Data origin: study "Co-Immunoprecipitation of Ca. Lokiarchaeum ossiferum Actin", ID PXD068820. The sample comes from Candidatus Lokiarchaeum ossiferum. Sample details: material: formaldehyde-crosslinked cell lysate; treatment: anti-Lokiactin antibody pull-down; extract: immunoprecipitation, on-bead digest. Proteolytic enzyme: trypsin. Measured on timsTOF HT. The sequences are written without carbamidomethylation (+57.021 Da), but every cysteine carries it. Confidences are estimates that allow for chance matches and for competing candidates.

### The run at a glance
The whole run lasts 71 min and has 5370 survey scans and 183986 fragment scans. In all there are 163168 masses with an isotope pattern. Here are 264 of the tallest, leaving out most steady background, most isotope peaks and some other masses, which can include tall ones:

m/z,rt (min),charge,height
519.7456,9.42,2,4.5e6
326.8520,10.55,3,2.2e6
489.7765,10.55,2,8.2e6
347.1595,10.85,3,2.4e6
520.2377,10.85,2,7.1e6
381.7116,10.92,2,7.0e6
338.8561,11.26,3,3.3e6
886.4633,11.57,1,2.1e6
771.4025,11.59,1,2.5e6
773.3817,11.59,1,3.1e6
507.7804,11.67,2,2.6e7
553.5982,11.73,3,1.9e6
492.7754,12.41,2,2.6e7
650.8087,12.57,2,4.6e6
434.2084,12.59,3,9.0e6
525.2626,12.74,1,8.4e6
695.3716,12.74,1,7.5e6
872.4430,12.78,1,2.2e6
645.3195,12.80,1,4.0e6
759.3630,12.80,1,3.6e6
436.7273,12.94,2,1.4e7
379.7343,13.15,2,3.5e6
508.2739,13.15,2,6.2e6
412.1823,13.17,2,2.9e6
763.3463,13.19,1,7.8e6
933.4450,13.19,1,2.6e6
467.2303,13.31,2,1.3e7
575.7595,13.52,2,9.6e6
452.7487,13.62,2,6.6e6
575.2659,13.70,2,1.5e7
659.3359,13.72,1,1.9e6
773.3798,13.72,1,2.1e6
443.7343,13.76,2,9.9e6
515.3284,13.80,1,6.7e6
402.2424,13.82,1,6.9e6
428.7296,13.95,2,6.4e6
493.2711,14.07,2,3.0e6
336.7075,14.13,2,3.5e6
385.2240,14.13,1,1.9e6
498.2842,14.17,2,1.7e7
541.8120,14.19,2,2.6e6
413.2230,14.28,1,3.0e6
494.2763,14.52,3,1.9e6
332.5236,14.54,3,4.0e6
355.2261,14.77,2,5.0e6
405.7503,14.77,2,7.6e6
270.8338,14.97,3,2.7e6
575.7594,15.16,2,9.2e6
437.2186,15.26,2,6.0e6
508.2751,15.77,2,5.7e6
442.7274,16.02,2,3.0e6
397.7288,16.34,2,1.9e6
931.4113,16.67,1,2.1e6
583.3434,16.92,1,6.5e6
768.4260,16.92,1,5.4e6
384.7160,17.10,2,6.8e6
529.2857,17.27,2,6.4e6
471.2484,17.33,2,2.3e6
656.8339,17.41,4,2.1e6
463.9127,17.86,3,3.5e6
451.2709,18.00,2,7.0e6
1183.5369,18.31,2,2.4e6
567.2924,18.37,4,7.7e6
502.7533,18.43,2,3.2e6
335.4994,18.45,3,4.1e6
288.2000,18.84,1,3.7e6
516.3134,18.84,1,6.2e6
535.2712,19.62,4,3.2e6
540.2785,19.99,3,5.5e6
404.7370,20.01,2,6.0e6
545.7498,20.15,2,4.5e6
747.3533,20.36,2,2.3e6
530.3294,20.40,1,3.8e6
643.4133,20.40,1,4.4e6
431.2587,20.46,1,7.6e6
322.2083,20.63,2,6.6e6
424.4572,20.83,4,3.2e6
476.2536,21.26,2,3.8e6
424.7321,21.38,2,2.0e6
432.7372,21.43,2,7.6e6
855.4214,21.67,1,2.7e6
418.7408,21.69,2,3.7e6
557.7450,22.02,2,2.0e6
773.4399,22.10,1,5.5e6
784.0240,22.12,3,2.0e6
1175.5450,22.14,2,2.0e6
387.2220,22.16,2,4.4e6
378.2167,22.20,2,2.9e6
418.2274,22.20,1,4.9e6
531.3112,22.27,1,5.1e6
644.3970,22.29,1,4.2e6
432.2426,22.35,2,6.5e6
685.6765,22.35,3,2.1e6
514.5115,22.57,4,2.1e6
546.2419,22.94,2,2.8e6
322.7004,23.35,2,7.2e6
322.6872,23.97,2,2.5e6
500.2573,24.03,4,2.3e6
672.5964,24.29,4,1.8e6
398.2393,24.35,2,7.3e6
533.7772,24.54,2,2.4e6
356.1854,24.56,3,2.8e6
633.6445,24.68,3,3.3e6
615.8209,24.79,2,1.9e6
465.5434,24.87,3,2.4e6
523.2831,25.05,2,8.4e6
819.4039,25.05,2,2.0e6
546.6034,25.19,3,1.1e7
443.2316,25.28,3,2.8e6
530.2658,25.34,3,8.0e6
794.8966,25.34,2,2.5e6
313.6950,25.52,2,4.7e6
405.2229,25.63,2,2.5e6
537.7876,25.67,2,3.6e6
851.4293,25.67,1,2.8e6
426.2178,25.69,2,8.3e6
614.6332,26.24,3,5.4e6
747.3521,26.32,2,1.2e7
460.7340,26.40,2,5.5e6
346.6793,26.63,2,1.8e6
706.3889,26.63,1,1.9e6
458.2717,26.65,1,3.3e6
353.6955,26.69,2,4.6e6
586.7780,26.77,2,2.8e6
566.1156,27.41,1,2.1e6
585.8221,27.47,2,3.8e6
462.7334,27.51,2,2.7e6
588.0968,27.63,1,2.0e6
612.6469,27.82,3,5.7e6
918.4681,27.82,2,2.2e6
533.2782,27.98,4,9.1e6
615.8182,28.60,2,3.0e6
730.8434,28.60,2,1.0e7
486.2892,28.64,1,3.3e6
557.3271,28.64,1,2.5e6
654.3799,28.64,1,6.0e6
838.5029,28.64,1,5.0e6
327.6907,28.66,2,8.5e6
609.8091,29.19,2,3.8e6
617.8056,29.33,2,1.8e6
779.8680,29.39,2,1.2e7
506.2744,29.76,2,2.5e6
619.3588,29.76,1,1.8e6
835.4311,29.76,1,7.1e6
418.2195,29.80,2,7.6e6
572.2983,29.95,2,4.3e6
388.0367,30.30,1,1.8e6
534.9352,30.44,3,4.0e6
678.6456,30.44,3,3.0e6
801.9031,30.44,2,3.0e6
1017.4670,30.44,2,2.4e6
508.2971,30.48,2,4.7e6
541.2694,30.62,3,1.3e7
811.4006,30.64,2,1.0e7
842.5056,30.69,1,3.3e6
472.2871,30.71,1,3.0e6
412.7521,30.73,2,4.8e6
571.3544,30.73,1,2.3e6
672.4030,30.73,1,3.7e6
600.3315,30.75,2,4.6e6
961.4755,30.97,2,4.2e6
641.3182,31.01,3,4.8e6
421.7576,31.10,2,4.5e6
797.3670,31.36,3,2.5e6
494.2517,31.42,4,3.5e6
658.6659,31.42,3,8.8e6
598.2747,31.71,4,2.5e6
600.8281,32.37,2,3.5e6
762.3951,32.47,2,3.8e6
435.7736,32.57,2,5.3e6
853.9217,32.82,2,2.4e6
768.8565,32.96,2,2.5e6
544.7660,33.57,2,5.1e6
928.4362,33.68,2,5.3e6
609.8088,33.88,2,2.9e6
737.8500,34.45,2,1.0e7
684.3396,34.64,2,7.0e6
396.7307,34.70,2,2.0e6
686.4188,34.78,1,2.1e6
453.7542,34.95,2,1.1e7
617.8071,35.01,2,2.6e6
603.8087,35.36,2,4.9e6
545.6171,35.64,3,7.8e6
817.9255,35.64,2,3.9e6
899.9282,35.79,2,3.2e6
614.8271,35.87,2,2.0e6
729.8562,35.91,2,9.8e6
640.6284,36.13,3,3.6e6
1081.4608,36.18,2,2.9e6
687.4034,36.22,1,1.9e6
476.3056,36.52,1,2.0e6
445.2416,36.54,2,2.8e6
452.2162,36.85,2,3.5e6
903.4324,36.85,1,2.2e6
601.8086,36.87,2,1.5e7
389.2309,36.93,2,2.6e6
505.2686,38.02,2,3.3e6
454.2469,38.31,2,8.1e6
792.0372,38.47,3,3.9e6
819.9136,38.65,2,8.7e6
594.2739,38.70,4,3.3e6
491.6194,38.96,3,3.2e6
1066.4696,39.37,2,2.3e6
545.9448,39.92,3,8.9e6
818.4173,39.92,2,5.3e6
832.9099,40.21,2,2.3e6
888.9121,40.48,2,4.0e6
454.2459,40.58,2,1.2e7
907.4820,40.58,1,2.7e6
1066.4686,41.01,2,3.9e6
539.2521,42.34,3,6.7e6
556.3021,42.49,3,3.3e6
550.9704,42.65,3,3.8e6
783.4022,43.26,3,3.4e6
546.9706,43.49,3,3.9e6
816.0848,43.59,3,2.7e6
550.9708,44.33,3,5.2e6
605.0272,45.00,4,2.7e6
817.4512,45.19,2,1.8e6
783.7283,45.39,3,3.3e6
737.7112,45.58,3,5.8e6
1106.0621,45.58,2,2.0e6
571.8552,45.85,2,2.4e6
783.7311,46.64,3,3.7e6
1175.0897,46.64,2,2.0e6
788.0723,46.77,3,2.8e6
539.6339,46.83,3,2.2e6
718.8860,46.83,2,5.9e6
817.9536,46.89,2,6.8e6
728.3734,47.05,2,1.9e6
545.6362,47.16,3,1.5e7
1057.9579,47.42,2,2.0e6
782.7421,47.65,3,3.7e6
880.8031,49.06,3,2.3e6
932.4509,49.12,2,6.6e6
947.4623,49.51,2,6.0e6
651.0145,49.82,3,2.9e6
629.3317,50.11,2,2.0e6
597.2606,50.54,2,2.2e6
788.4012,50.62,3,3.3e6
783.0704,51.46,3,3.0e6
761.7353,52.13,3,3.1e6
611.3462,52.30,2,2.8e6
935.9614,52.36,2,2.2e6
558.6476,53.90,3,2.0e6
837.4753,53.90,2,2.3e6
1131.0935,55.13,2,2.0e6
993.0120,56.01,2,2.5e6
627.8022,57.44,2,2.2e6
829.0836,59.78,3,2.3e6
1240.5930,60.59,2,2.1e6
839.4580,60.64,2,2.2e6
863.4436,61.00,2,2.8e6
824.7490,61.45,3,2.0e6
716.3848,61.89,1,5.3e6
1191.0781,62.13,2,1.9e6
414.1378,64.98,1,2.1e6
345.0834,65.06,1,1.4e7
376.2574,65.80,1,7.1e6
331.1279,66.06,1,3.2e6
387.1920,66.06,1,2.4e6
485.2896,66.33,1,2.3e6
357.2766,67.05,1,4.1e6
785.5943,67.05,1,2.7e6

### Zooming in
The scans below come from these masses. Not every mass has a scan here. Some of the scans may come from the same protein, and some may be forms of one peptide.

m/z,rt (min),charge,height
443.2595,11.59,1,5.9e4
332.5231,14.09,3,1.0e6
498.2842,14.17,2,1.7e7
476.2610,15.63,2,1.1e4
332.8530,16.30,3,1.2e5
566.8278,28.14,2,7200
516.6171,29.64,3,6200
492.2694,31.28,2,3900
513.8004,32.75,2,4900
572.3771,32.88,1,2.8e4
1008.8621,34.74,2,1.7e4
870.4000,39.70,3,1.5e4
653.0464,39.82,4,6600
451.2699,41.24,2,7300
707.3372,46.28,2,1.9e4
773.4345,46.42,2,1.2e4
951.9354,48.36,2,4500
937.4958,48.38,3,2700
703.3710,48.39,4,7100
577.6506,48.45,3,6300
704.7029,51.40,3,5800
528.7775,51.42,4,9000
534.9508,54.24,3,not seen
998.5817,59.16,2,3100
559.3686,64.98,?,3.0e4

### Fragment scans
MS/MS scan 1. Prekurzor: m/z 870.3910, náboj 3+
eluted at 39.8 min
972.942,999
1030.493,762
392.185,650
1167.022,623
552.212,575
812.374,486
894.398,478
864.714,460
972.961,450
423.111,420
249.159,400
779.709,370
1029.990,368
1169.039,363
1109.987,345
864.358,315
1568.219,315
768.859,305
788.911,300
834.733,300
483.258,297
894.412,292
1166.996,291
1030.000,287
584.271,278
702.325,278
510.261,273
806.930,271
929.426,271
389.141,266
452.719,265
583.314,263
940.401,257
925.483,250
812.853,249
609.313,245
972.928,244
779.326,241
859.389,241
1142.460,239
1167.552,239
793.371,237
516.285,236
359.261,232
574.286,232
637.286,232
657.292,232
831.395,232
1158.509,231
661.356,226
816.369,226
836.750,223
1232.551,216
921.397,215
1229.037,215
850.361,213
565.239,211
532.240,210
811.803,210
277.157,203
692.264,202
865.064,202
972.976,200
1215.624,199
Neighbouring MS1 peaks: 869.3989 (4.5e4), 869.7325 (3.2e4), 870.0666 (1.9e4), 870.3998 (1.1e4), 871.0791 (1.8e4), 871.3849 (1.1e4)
Putative peptide: YLDCLSAYSSQNMGHCHPEIVK (confidence 0.90)
Peak assignments: 359.261 is y3, 510.261 is y8²⁺, 768.859 is y13²⁺, 812.374 is y14²⁺, 929.426 is y16²⁺, 972.942 is y17²⁺, 1166.996 is y20²⁺, 277.157 is b2, 392.185 is b3, 552.212 is b4, 864.358 is b15²⁺, 1158.509 is y20-NH3²⁺, 249.159 is a2, 864.714 is precursor-NH3³⁺

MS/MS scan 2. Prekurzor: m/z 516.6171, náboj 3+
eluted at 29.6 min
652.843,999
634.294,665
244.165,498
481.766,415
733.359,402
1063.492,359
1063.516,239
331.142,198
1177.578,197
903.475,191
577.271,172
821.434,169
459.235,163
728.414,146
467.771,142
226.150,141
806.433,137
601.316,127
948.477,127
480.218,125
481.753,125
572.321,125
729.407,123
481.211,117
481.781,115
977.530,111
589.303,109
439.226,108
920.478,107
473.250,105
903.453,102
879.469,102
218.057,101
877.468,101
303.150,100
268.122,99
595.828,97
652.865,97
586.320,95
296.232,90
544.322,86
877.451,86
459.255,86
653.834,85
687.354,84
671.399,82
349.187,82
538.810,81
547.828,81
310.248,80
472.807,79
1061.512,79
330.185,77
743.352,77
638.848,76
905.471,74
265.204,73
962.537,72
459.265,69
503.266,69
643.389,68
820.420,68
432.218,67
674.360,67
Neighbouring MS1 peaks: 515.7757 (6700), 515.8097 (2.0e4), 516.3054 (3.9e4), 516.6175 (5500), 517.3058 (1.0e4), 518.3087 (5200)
Putative peptide: KLCGIVGPHINDPK (confidence 0.99)
Peak assignments: 244.165 is y2, 586.320 is y5, 820.420 is y7, 877.451 is y8, 439.226 is y8²⁺, 653.834 is y12²⁺, 459.235 is b4, 572.321 is b5, 671.399 is b6, 728.414 is b7, 962.537 is b9, 481.766 is b9²⁺, 652.843 is b12²⁺, 473.250 is b9-NH3²⁺, 331.142 is LCG internal, 480.218 is HIND internal, 577.271 is PHIND internal

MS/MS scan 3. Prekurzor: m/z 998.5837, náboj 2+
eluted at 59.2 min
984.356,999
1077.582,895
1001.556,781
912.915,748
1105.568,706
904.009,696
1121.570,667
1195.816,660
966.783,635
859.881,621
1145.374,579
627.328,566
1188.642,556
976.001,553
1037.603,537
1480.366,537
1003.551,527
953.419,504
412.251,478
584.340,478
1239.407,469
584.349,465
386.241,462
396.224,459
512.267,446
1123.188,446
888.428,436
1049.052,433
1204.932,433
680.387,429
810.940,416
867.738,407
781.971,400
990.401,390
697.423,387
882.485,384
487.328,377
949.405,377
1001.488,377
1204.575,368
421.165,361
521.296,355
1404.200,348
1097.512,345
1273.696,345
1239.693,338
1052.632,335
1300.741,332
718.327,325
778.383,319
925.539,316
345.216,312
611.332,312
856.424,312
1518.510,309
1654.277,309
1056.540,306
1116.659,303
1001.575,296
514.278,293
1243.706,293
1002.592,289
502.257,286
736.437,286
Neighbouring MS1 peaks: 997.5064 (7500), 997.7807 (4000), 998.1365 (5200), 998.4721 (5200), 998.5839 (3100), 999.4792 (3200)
Putative peptide: QLVATAIGQIGGSEAINILK (confidence 0.65)
Peak assignments: 487.328 is y4, 1001.556 is y10, 412.251 is b4, 584.340 is b6, 697.423 is b7, 925.539 is y19-H2O²⁺, 680.387 is b7-NH3, 736.437 is b8-H2O

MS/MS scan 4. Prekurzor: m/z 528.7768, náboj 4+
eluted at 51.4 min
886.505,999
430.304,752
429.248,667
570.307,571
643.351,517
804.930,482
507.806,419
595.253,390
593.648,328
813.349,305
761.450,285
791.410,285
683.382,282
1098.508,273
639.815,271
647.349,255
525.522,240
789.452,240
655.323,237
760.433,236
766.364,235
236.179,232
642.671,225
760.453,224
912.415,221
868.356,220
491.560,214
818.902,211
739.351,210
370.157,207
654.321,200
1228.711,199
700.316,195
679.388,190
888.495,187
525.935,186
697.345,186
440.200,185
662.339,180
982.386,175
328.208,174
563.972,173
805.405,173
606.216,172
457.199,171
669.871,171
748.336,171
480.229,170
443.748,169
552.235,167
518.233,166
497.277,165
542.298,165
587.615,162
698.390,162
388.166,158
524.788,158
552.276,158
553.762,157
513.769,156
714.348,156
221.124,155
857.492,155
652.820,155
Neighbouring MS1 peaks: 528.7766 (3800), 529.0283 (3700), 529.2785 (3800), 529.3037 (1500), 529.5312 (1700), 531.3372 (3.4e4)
Putative peptide: WFAVDHENVKPDMLLLGK (confidence 0.90)
Peak assignments: 430.304 is y4, 789.452 is y7, 886.505 is y8, 507.806 is y9²⁺, 804.930 is y14²⁺, 593.648 is y16³⁺, 642.671 is y17³⁺, 1098.508 is b9, 662.339 is b11²⁺, 480.229 is b12³⁺, 669.871 is y12-H2O²⁺, 982.386 is b8-NH3, 683.382 is PDMLLL internal

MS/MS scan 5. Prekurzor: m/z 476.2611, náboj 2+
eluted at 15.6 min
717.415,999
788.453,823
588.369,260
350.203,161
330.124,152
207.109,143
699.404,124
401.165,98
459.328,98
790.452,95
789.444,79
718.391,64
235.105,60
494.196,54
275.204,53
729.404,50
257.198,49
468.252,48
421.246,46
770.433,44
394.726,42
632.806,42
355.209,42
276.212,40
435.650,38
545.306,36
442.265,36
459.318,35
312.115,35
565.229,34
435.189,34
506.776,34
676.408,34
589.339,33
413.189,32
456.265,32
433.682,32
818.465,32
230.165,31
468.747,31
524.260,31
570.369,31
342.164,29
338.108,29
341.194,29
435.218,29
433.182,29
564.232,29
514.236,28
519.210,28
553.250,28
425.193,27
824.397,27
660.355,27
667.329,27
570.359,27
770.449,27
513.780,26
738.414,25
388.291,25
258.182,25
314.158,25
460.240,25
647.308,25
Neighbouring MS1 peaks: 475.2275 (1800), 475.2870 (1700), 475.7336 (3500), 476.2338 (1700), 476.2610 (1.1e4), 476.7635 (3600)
Putative peptide: YAEEAIKK (confidence 0.99)
Peak assignments: 275.204 is y2, 388.291 is y3, 459.328 is y4, 230.165 is y4²⁺, 588.369 is y5, 717.415 is y6, 788.453 is y7, 394.726 is y7²⁺, 235.105 is b2, 564.232 is b5, 257.198 is y2-H2O, 258.182 is y2-NH3, 570.359 is y5-H2O, 699.404 is y6-H2O, 350.203 is y6-H2O²⁺, 770.433 is y7-H2O, 207.109 is a2, 401.165 is AEEA internal, 442.265 is EAIK internal

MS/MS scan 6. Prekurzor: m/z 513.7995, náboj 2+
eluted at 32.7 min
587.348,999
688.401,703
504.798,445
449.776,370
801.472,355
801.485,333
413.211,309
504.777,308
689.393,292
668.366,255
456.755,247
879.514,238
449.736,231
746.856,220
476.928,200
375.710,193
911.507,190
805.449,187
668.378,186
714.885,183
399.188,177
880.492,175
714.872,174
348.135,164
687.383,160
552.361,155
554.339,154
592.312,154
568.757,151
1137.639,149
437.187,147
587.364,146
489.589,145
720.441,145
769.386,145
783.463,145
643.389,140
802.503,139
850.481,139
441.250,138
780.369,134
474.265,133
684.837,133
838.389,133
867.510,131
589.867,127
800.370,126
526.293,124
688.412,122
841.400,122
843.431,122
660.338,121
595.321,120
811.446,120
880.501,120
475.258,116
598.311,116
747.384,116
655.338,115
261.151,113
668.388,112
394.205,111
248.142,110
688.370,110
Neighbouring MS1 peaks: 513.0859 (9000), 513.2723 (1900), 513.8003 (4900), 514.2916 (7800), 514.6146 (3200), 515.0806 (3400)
Putative peptide: QPITINVGGK (confidence 0.99)
Peak assignments: 261.151 is y3, 474.265 is y5, 587.348 is y6, 688.401 is y7, 801.485 is y8, 449.776 is y9²⁺, 880.492 is b9, 783.463 is y8-H2O, 441.250 is y9-NH3²⁺, 805.449 is b8-H2O, 504.798 is precursor-H2O²⁺

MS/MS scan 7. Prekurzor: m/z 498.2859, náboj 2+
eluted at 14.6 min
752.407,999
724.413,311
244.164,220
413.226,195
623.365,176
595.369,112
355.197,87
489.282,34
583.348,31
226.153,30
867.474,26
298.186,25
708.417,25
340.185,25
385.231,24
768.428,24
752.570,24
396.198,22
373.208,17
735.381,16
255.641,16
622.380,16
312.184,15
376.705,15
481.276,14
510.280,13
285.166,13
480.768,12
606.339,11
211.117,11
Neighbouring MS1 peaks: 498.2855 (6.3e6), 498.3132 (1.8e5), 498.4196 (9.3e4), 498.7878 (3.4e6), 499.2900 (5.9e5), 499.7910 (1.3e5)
Putative peptide: ARGQPLEPK (confidence 0.99)
Peak assignments: 244.164 is y2, 373.208 is y3, 583.348 is y5, 768.428 is y7, 285.166 is b3, 413.226 is b4, 510.280 is b5, 255.641 is b5²⁺, 623.365 is b6, 312.184 is b6²⁺, 752.407 is b7, 376.705 is b7²⁺, 226.153 is y2-H2O, 355.197 is y3-H2O, 211.117 is b2-NH3, 396.198 is b4-NH3, 606.339 is b6-NH3, 735.381 is b7-NH3, 385.231 is a4, 595.369 is a6, 724.413 is a7, 489.282 is precursor-H2O²⁺, 340.185 is PLE internal

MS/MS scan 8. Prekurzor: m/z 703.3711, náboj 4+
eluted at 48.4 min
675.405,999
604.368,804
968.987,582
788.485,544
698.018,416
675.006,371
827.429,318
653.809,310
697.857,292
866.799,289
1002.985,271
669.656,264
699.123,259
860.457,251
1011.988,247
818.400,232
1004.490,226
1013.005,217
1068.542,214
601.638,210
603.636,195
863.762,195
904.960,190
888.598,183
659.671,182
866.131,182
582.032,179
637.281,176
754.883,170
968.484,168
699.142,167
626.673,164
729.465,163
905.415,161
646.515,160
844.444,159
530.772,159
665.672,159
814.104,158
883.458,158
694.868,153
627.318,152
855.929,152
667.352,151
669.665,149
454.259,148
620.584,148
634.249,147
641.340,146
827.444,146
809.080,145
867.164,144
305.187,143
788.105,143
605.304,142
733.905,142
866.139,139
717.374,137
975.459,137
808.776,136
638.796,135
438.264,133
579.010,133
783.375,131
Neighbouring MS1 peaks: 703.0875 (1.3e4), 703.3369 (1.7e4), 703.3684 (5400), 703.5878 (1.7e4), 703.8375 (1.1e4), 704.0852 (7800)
Putative peptide: DVVGPDVIKPGTHGSTFGGNSLASVIASK (confidence 0.90)
Peak assignments: 305.187 is y3, 604.368 is y6, 675.405 is y7, 788.485 is y8, 438.264 is y9²⁺, 814.104 is y25³⁺, 866.131 is y27³⁺, 968.484 is b20²⁺, 1011.988 is b21²⁺, 675.006 is b21³⁺, 1068.542 is b22²⁺, 667.352 is y14-H2O²⁺, 1002.985 is b21-H2O²⁺, 699.123 is precursor-NH3⁴⁺

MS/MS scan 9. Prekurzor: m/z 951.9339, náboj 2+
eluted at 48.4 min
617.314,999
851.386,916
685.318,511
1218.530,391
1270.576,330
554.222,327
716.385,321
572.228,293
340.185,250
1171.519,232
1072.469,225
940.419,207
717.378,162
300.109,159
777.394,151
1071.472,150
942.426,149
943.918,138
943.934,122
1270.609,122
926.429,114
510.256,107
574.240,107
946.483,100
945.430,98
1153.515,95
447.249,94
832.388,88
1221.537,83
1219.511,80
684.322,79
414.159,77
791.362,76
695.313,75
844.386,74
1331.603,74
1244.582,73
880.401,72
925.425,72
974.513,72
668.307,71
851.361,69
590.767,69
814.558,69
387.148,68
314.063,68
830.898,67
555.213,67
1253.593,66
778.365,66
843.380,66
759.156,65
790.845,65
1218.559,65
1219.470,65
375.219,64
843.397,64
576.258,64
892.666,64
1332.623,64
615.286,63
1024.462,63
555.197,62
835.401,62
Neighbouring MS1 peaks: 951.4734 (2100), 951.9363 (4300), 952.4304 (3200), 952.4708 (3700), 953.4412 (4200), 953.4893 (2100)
Putative peptide: SNPDSAIFMDDTYADIK (confidence 0.90)
Peak assignments: 375.219 is y3, 940.419 is y8, 1071.472 is y9, 1218.530 is y10, 1331.603 is y11, 851.386 is y15²⁺, 414.159 is b4, 572.228 is b6, 685.318 is b7, 832.388 is b8, 554.222 is b6-H2O, 555.197 is b6-NH3, 945.430 is b9-H2O

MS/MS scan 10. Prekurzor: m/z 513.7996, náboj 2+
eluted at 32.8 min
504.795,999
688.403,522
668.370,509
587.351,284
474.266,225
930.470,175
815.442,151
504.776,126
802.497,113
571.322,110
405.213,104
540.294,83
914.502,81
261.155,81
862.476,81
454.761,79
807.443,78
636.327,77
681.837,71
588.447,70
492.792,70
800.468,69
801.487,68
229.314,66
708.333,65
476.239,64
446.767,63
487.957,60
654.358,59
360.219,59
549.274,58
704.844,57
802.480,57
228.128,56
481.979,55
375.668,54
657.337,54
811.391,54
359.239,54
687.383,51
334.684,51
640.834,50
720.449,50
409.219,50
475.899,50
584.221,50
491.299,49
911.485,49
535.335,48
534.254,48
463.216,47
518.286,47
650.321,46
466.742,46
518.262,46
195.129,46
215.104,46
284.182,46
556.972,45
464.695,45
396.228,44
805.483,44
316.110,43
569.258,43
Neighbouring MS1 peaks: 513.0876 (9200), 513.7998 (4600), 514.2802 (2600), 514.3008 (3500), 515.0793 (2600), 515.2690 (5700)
The same precursor as scan 6 and at about the same time. Shared peaks include that scan's y3, y5, y6, y7 and y8.
Putative peptide: QPITINVGGK (confidence 0.99)
Peak assignments: 261.155 is y3, 360.219 is y4, 474.266 is y5, 587.351 is y6, 688.403 is y7, 801.487 is y8, 862.476 is b9-H2O, 504.795 is precursor-H2O²⁺

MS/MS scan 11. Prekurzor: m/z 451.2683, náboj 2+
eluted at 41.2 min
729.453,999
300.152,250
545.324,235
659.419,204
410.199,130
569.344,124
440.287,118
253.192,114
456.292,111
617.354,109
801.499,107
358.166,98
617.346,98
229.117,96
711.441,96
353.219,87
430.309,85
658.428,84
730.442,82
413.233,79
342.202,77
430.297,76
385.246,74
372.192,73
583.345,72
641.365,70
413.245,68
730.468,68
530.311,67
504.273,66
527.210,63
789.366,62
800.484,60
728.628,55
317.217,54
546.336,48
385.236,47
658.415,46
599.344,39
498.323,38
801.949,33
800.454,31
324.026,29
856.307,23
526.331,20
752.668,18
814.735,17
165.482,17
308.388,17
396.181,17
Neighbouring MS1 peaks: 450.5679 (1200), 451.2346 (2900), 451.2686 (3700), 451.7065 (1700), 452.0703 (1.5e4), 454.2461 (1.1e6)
Putative peptide: TAALDILGK (confidence 0.99)
Peak assignments: 317.217 is y3, 430.297 is y4, 545.324 is y5, 658.415 is y6, 729.453 is y7, 800.484 is y8, 711.441 is y7-H2O, 300.152 is ALD internal, 342.202 is LDI internal

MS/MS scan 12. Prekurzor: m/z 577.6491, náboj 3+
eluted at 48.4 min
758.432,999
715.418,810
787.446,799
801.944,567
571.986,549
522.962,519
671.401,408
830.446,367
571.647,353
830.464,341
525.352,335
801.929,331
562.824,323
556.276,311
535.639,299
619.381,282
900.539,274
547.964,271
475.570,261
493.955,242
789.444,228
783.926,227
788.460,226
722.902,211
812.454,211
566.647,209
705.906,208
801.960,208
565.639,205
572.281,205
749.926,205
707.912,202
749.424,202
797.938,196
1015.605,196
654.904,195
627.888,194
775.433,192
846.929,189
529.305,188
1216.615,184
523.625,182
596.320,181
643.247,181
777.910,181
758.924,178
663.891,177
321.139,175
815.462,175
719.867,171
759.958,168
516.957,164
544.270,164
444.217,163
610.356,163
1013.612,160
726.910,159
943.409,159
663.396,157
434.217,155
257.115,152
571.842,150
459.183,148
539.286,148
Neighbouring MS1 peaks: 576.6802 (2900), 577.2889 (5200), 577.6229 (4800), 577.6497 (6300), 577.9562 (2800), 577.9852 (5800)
Putative peptide: AGSSSSLQLLFDHLKK (confidence 0.99)
Peak assignments: 525.352 is y4, 787.446 is y6, 900.539 is y7, 1013.612 is y8, 627.888 is y10²⁺, 671.401 is y11²⁺, 758.432 is y13²⁺, 801.944 is y14²⁺, 830.464 is y15²⁺, 562.824 is y9-NH3²⁺, 705.906 is y12-H2O²⁺, 749.424 is y13-H2O²⁺, 749.926 is y13-NH3²⁺, 459.183 is b6-H2O, 719.867 is b14-H2O²⁺, 783.926 is b15-H2O²⁺, 571.647 is precursor-H2O³⁺, 571.986 is precursor-NH3³⁺

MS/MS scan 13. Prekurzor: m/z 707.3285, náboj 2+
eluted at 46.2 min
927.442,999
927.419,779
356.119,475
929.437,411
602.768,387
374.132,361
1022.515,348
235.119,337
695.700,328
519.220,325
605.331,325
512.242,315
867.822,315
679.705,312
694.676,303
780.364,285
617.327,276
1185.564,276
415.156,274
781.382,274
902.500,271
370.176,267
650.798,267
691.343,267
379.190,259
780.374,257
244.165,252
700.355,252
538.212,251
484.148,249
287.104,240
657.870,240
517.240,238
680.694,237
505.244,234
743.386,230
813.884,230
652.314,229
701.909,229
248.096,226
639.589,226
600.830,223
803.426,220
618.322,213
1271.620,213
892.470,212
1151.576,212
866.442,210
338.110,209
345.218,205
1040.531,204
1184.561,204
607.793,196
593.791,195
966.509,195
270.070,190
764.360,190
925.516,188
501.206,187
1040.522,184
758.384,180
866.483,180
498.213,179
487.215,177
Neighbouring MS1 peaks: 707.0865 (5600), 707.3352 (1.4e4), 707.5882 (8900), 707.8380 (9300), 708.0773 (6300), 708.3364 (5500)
Putative peptide: NDGSIFQFCTPK (confidence 0.99)
Peak assignments: 244.165 is y2, 345.218 is y3, 505.244 is y4, 652.314 is y5, 780.374 is y6, 927.442 is y7, 1040.522 is y8, 287.104 is b3, 374.132 is b4, 487.215 is b5, 1022.515 is y8-H2O, 270.070 is b3-NH3, 356.119 is b4-H2O

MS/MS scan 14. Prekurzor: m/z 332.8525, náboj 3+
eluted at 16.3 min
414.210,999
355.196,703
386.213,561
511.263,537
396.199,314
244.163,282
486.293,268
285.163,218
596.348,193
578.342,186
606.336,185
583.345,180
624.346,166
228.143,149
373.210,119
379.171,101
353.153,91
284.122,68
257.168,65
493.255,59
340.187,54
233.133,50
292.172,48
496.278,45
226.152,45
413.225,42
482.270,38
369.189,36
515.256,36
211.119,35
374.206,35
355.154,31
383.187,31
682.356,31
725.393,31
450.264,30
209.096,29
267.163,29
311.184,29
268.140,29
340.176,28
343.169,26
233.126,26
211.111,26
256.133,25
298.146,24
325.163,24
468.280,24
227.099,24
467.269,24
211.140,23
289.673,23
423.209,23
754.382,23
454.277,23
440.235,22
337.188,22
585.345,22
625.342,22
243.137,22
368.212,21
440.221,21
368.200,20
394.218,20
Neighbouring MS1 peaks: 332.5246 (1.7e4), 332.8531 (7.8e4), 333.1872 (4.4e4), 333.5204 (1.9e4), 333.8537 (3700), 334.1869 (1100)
Compared with scan 7, this peptide measures about 0.98 Da heavier. The peaks in common include that scan's b3, y2, y3 and y5. Shifted by that mass, divided by the ion's charge: scan 7's b4 to 414.210, b5 to 511.263, b5²⁺ to 256.133, b6 to 624.346.
Putative peptide: ARGQ[Deamidated]PLEPK (confidence 0.99)
Peak assignments: 244.163 is y2, 373.210 is y3, 486.293 is y4, 583.345 is y5, 292.172 is y5²⁺, 228.143 is b2, 285.163 is b3, 414.210 is b4, 511.263 is b5, 256.133 is b5²⁺, 624.346 is b6, 355.196 is y3-H2O, 468.280 is y4-H2O, 211.119 is b2-NH3, 268.140 is b3-NH3, 396.199 is b4-H2O, 493.255 is b5-H2O, 606.336 is b6-H2O, 368.200 is b7-H2O²⁺, 257.168 is a3, 386.213 is a4, 596.348 is a6, 284.122 is GQ[Deamidated]P internal, 340.187 is Q[Deamidated]PL internal

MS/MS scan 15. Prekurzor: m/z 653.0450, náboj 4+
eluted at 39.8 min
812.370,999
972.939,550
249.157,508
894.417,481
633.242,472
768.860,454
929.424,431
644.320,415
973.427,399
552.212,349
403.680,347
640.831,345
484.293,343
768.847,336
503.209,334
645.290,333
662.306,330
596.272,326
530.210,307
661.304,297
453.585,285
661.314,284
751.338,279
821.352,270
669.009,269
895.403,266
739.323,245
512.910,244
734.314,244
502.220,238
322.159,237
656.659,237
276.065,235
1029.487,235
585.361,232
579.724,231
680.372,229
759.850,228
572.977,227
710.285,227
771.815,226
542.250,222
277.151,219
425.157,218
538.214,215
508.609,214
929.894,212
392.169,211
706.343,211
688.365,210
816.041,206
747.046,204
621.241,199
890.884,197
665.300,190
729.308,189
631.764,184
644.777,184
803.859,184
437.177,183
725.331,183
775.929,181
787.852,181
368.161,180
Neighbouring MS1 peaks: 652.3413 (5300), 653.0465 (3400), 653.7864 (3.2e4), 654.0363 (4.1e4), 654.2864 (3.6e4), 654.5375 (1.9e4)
Same neutral mass as scan 1, at another charge and at about the same time. The peaks in common include that scan's b2, b4, y13²⁺, y14²⁺, y16²⁺ and y17²⁺.
Putative peptide: YLDCLSAYSSQNMGHCHPEIVK (confidence 0.99)
Peak assignments: 585.361 is y5, 661.314 is y11²⁺, 725.331 is y12²⁺, 768.860 is y13²⁺, 512.910 is y13³⁺, 812.370 is y14²⁺, 596.272 is y15³⁺, 929.424 is y16²⁺, 972.939 is y17²⁺, 1029.487 is y18²⁺, 816.041 is y21³⁺, 277.151 is b2, 552.212 is b4, 665.300 is b5, 759.850 is y13-H2O²⁺, 803.859 is y14-NH3²⁺, 734.314 is b6-H2O, 249.157 is a2

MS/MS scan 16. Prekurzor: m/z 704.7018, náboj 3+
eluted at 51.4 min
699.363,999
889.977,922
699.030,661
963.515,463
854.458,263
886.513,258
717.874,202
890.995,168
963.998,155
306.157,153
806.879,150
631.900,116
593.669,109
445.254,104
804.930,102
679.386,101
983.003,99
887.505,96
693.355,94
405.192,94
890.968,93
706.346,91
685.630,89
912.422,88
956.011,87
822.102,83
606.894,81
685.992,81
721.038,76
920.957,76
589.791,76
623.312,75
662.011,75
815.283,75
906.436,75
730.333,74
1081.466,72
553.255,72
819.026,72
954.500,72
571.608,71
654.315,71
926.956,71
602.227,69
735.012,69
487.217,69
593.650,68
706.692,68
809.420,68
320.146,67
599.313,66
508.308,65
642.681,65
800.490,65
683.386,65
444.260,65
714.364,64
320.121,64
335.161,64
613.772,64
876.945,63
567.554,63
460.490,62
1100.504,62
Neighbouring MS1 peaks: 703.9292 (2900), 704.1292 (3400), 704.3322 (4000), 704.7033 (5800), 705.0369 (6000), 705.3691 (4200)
The same neutral mass as scan 4, in a different charge state and at about the same time. Shared peaks include scan 4's y8, y14²⁺ and y17³⁺.
Putative peptide: WFAVDHENVKPDMLLLGK (confidence 0.90)
Peak assignments: 886.513 is y8, 804.930 is y14²⁺, 854.458 is y15²⁺, 889.977 is y16²⁺, 963.515 is y17²⁺, 642.681 is y17³⁺, 405.192 is b3, 954.500 is y17-H2O²⁺, 1081.466 is b9-NH3, 306.157 is a2, 699.030 is precursor-NH3³⁺, 699.363 is precursor-NH3³⁺ M+1

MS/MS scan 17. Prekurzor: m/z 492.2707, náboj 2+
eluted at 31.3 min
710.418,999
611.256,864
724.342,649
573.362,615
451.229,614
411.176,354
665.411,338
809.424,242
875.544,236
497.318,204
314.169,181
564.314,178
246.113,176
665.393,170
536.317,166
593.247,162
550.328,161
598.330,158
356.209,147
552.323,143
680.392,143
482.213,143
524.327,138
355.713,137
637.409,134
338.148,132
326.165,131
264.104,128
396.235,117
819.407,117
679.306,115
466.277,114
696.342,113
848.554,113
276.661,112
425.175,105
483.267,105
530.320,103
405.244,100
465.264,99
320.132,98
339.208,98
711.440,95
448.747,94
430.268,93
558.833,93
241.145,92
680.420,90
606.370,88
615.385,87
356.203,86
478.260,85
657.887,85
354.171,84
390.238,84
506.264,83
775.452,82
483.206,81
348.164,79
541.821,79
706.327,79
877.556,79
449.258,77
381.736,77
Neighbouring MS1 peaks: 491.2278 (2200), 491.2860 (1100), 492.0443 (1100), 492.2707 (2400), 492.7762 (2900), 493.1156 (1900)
Putative peptide: SWHAELIK (confidence 0.99)
Peak assignments: 573.362 is y5, 710.418 is y6, 355.713 is y6²⁺, 448.747 is y7²⁺, 411.176 is b3, 482.213 is b4, 611.256 is b5, 724.342 is b6, 593.247 is b5-H2O, 706.327 is b6-H2O, 819.407 is b7-H2O, 696.342 is a6, 483.267 is precursor-H2O²⁺, 314.169 is AEL internal, 451.229 is HAEL internal

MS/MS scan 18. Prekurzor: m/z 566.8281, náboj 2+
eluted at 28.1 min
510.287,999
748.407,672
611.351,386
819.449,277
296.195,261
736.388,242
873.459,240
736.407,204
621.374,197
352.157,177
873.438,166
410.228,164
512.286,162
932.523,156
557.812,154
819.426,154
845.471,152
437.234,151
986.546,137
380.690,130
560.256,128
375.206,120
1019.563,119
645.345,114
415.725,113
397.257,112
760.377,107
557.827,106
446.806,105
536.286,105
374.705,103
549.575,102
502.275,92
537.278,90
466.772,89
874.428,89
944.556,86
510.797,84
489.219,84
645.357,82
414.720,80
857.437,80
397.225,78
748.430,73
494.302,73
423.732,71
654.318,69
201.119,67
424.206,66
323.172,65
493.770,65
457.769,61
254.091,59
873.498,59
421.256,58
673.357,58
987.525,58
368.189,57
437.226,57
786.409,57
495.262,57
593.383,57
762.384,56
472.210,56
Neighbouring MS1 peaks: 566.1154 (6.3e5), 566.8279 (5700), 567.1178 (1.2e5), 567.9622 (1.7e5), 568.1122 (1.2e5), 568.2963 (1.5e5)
Putative peptide: ISLAHVDHLK (confidence 0.99)
Peak assignments: 397.257 is y3, 512.286 is y4, 611.351 is y5, 748.407 is y6, 374.705 is y6²⁺, 819.449 is y7, 410.228 is y7²⁺, 932.523 is y8, 466.772 is y8²⁺, 1019.563 is y9, 510.287 is y9²⁺, 621.374 is b6, 736.407 is b7, 873.459 is b8, 437.234 is b8²⁺, 986.546 is b9, 493.770 is b9²⁺, 495.262 is y4-NH3, 457.769 is y8-H2O²⁺, 296.195 is b3-H2O, 557.827 is precursor-H2O²⁺, 421.256 is LAHV internal, 489.219 is HVDH internal

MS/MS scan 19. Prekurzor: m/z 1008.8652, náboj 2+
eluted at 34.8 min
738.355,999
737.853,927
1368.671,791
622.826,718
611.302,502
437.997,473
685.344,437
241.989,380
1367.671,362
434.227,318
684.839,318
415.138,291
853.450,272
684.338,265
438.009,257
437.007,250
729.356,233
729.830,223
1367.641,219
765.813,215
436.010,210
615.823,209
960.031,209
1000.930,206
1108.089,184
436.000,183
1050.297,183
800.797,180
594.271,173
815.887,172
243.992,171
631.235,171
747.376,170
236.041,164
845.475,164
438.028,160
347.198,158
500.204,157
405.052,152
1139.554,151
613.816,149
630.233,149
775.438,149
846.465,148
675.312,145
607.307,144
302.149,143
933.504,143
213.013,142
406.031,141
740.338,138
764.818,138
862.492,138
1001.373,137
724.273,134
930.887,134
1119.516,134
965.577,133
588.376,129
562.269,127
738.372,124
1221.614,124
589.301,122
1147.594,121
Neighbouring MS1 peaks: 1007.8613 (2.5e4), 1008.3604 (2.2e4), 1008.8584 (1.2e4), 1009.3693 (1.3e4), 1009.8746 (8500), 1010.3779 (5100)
Putative peptide: no confident match

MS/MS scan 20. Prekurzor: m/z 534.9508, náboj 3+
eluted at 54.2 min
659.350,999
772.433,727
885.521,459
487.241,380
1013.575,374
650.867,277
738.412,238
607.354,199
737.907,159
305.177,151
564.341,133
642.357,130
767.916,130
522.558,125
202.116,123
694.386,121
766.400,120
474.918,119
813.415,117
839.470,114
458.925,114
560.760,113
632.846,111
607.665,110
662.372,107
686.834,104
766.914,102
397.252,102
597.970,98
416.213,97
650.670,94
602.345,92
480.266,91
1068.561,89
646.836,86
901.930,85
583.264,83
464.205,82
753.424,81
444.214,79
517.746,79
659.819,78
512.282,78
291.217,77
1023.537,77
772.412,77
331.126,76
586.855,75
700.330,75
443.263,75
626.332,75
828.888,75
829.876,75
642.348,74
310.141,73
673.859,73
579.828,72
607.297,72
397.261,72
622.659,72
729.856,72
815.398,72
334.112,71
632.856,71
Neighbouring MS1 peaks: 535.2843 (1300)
Compared with scan 12, the neutral mass is about 128.09 Da lighter. Shifted by that mass, divided by the ion's charge: that scan's y4 to 397.252 (y3 here), y6 to 659.350 (y5 here), y7 to 772.433 (y6 here), y8 to 885.521 (y7 here), y11²⁺ to 607.354 (y10²⁺ here).
Putative peptide: AGSSSSLQLLFDHLK (confidence 0.99)
Peak assignments: 397.252 is y3, 512.282 is y4, 659.350 is y5, 772.433 is y6, 885.521 is y7, 443.263 is y7²⁺, 1013.575 is y8, 607.354 is y10²⁺, 650.867 is y11²⁺, 694.386 is y12²⁺, 737.907 is y13²⁺, 766.400 is y14²⁺, 642.357 is y11-NH3²⁺, 700.330 is b8-H2O, 813.415 is b9-H2O, 416.213 is SSLQ internal, 738.412 is y13²⁺ M+1

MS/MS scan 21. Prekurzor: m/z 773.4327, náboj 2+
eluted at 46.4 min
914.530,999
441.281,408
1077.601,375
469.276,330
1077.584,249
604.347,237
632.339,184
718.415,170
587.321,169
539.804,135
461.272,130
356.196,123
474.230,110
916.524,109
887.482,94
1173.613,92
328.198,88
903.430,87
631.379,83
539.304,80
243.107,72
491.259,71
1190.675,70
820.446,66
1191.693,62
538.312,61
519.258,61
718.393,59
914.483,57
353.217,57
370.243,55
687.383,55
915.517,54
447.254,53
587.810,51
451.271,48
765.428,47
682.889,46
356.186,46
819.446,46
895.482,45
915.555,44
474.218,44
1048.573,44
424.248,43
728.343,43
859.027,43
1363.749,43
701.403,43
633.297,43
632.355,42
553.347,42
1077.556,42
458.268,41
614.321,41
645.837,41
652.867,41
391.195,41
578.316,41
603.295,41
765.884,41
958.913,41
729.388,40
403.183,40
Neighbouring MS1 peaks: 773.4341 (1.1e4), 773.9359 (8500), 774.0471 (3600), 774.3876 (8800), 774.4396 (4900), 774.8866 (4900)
Putative peptide: ALGGGIYPVSGIVTNK (confidence 0.99)
Peak assignments: 461.272 is y4, 631.379 is y6, 718.415 is y7, 914.530 is y9, 1077.601 is y10, 539.304 is y10²⁺, 1190.675 is y11, 652.867 is y13²⁺, 356.196 is b5, 469.276 is b6, 632.339 is b7, 729.388 is b8, 587.321 is y11-NH3²⁺, 451.271 is b6-H2O, 614.321 is b7-H2O, 328.198 is a5, 441.281 is a6, 604.347 is a7, 701.403 is a8, 391.195 is GGIY internal

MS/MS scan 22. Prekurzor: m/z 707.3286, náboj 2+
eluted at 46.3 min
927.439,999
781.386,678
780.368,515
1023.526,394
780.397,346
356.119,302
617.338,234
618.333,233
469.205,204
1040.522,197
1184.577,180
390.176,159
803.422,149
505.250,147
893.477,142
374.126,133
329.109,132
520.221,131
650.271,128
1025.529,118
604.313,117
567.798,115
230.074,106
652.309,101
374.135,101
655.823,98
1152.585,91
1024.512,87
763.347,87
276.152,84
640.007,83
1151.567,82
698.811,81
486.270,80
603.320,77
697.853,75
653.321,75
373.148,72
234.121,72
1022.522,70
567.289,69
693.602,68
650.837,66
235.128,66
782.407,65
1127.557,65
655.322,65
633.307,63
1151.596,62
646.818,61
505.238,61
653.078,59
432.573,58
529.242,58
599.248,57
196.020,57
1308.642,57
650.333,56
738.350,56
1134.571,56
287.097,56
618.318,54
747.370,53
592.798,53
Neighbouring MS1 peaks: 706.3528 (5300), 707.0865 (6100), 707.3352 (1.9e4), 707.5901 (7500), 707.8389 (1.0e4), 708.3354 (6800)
The same precursor as scan 13 and at about the same time. The peaks in common include scan 13's b3, b4, y4, y5, y6, y7 and y8.
Putative peptide: NDGSIFQFCTPK (confidence 0.99)
Peak assignments: 505.238 is y4, 652.309 is y5, 780.368 is y6, 927.439 is y7, 1040.522 is y8, 1127.557 is y9, 1184.577 is y10, 592.798 is y10²⁺, 230.074 is b2, 287.097 is b3, 374.135 is b4, 763.347 is y6-NH3, 1022.522 is y8-H2O, 356.119 is b4-H2O, 469.205 is b5-H2O, 698.811 is precursor-NH3²⁺

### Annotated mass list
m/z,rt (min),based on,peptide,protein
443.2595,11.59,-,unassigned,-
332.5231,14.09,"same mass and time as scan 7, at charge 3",ARGQPLEPK,-
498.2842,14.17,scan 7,ARGQPLEPK,-
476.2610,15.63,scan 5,YAEEAIKK,HEAT repeat domain-containing protein (A0ABY6I1H4)
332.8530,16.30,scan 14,ARGQ[Deamidated]PLEPK,-
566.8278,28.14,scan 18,ISLAHVDHLK,GTP-binding protein (A0ABY6HML5)
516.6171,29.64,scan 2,KLCGIVGPHINDPK,ornithine aminotransferase (A0ABY6HXY3)
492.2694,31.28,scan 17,SWHAELIK,GTP-binding protein (A0ABY6HML5)
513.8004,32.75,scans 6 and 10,QPITINVGGK,GTP-binding protein (A0ABY6HML5)
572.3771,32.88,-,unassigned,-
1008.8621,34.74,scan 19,unassigned,-
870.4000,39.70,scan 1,YLDCLSAYSSQNMGHCHPEIVK,ornithine aminotransferase (A0ABY6HXY3)
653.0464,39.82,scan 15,YLDCLSAYSSQNMGHCHPEIVK,ornithine aminotransferase (A0ABY6HXY3)
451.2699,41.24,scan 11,TAALDILGK,HEAT repeat domain-containing protein (A0ABY6I1H4)
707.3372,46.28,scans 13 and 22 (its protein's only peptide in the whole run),NDGSIFQFCTPK,50S ribosomal protein L24e (A0ABY6HNA1) (rests on one peptide)
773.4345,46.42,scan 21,ALGGGIYPVSGIVTNK,ornithine aminotransferase (A0ABY6HXY3)
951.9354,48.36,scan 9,SNPDSAIFMDDTYADIK,Tyrosyl-tRNA synthetase (A0ABY6HRX8)
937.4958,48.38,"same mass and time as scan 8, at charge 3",DVVGPDVIKPGTHGSTFGGNSLASVIASK,ornithine aminotransferase (A0ABY6HXY3)
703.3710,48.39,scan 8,DVVGPDVIKPGTHGSTFGGNSLASVIASK,ornithine aminotransferase (A0ABY6HXY3)
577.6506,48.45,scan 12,AGSSSSLQLLFDHLKK,HEAT repeat domain-containing protein (A0ABY6I1H4)
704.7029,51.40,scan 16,WFAVDHENVKPDMLLLGK,ornithine aminotransferase (A0ABY6HXY3)
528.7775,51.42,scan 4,WFAVDHENVKPDMLLLGK,ornithine aminotransferase (A0ABY6HXY3)
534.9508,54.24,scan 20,AGSSSSLQLLFDHLK,HEAT repeat domain-containing protein (A0ABY6I1H4)
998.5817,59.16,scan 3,QLVATAIGQIGGSEAINILK (uncertain),"HEAT repeat domain-containing protein (A0ABY6I1H4), if the peptide is right"
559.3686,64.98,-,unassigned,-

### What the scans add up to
- Scans 1, 2, 4, 8, 15, 16 and 21: 5 peptides of ornithine aminotransferase (NEF87_004673, A0ABY6HXY3). These scans cover residues 42-63, 90-103 and 254-316 of its 419 residues.
- Scans 5, 11, 12 and 20: 4 peptides of HEAT repeat domain-containing protein (NEF87_004949, A0ABY6I1H4). These scans cover residues 126-141, 199-207 and 221-228 of its 252 residues. Scan 3 may belong here too.
- Scans 6, 10, 17 and 18: 3 peptides of GTP-binding protein (NEF87_000412, A0ABY6HML5). These scans cover residues 58-67, 115-122 and 145-154 of its 189 residues.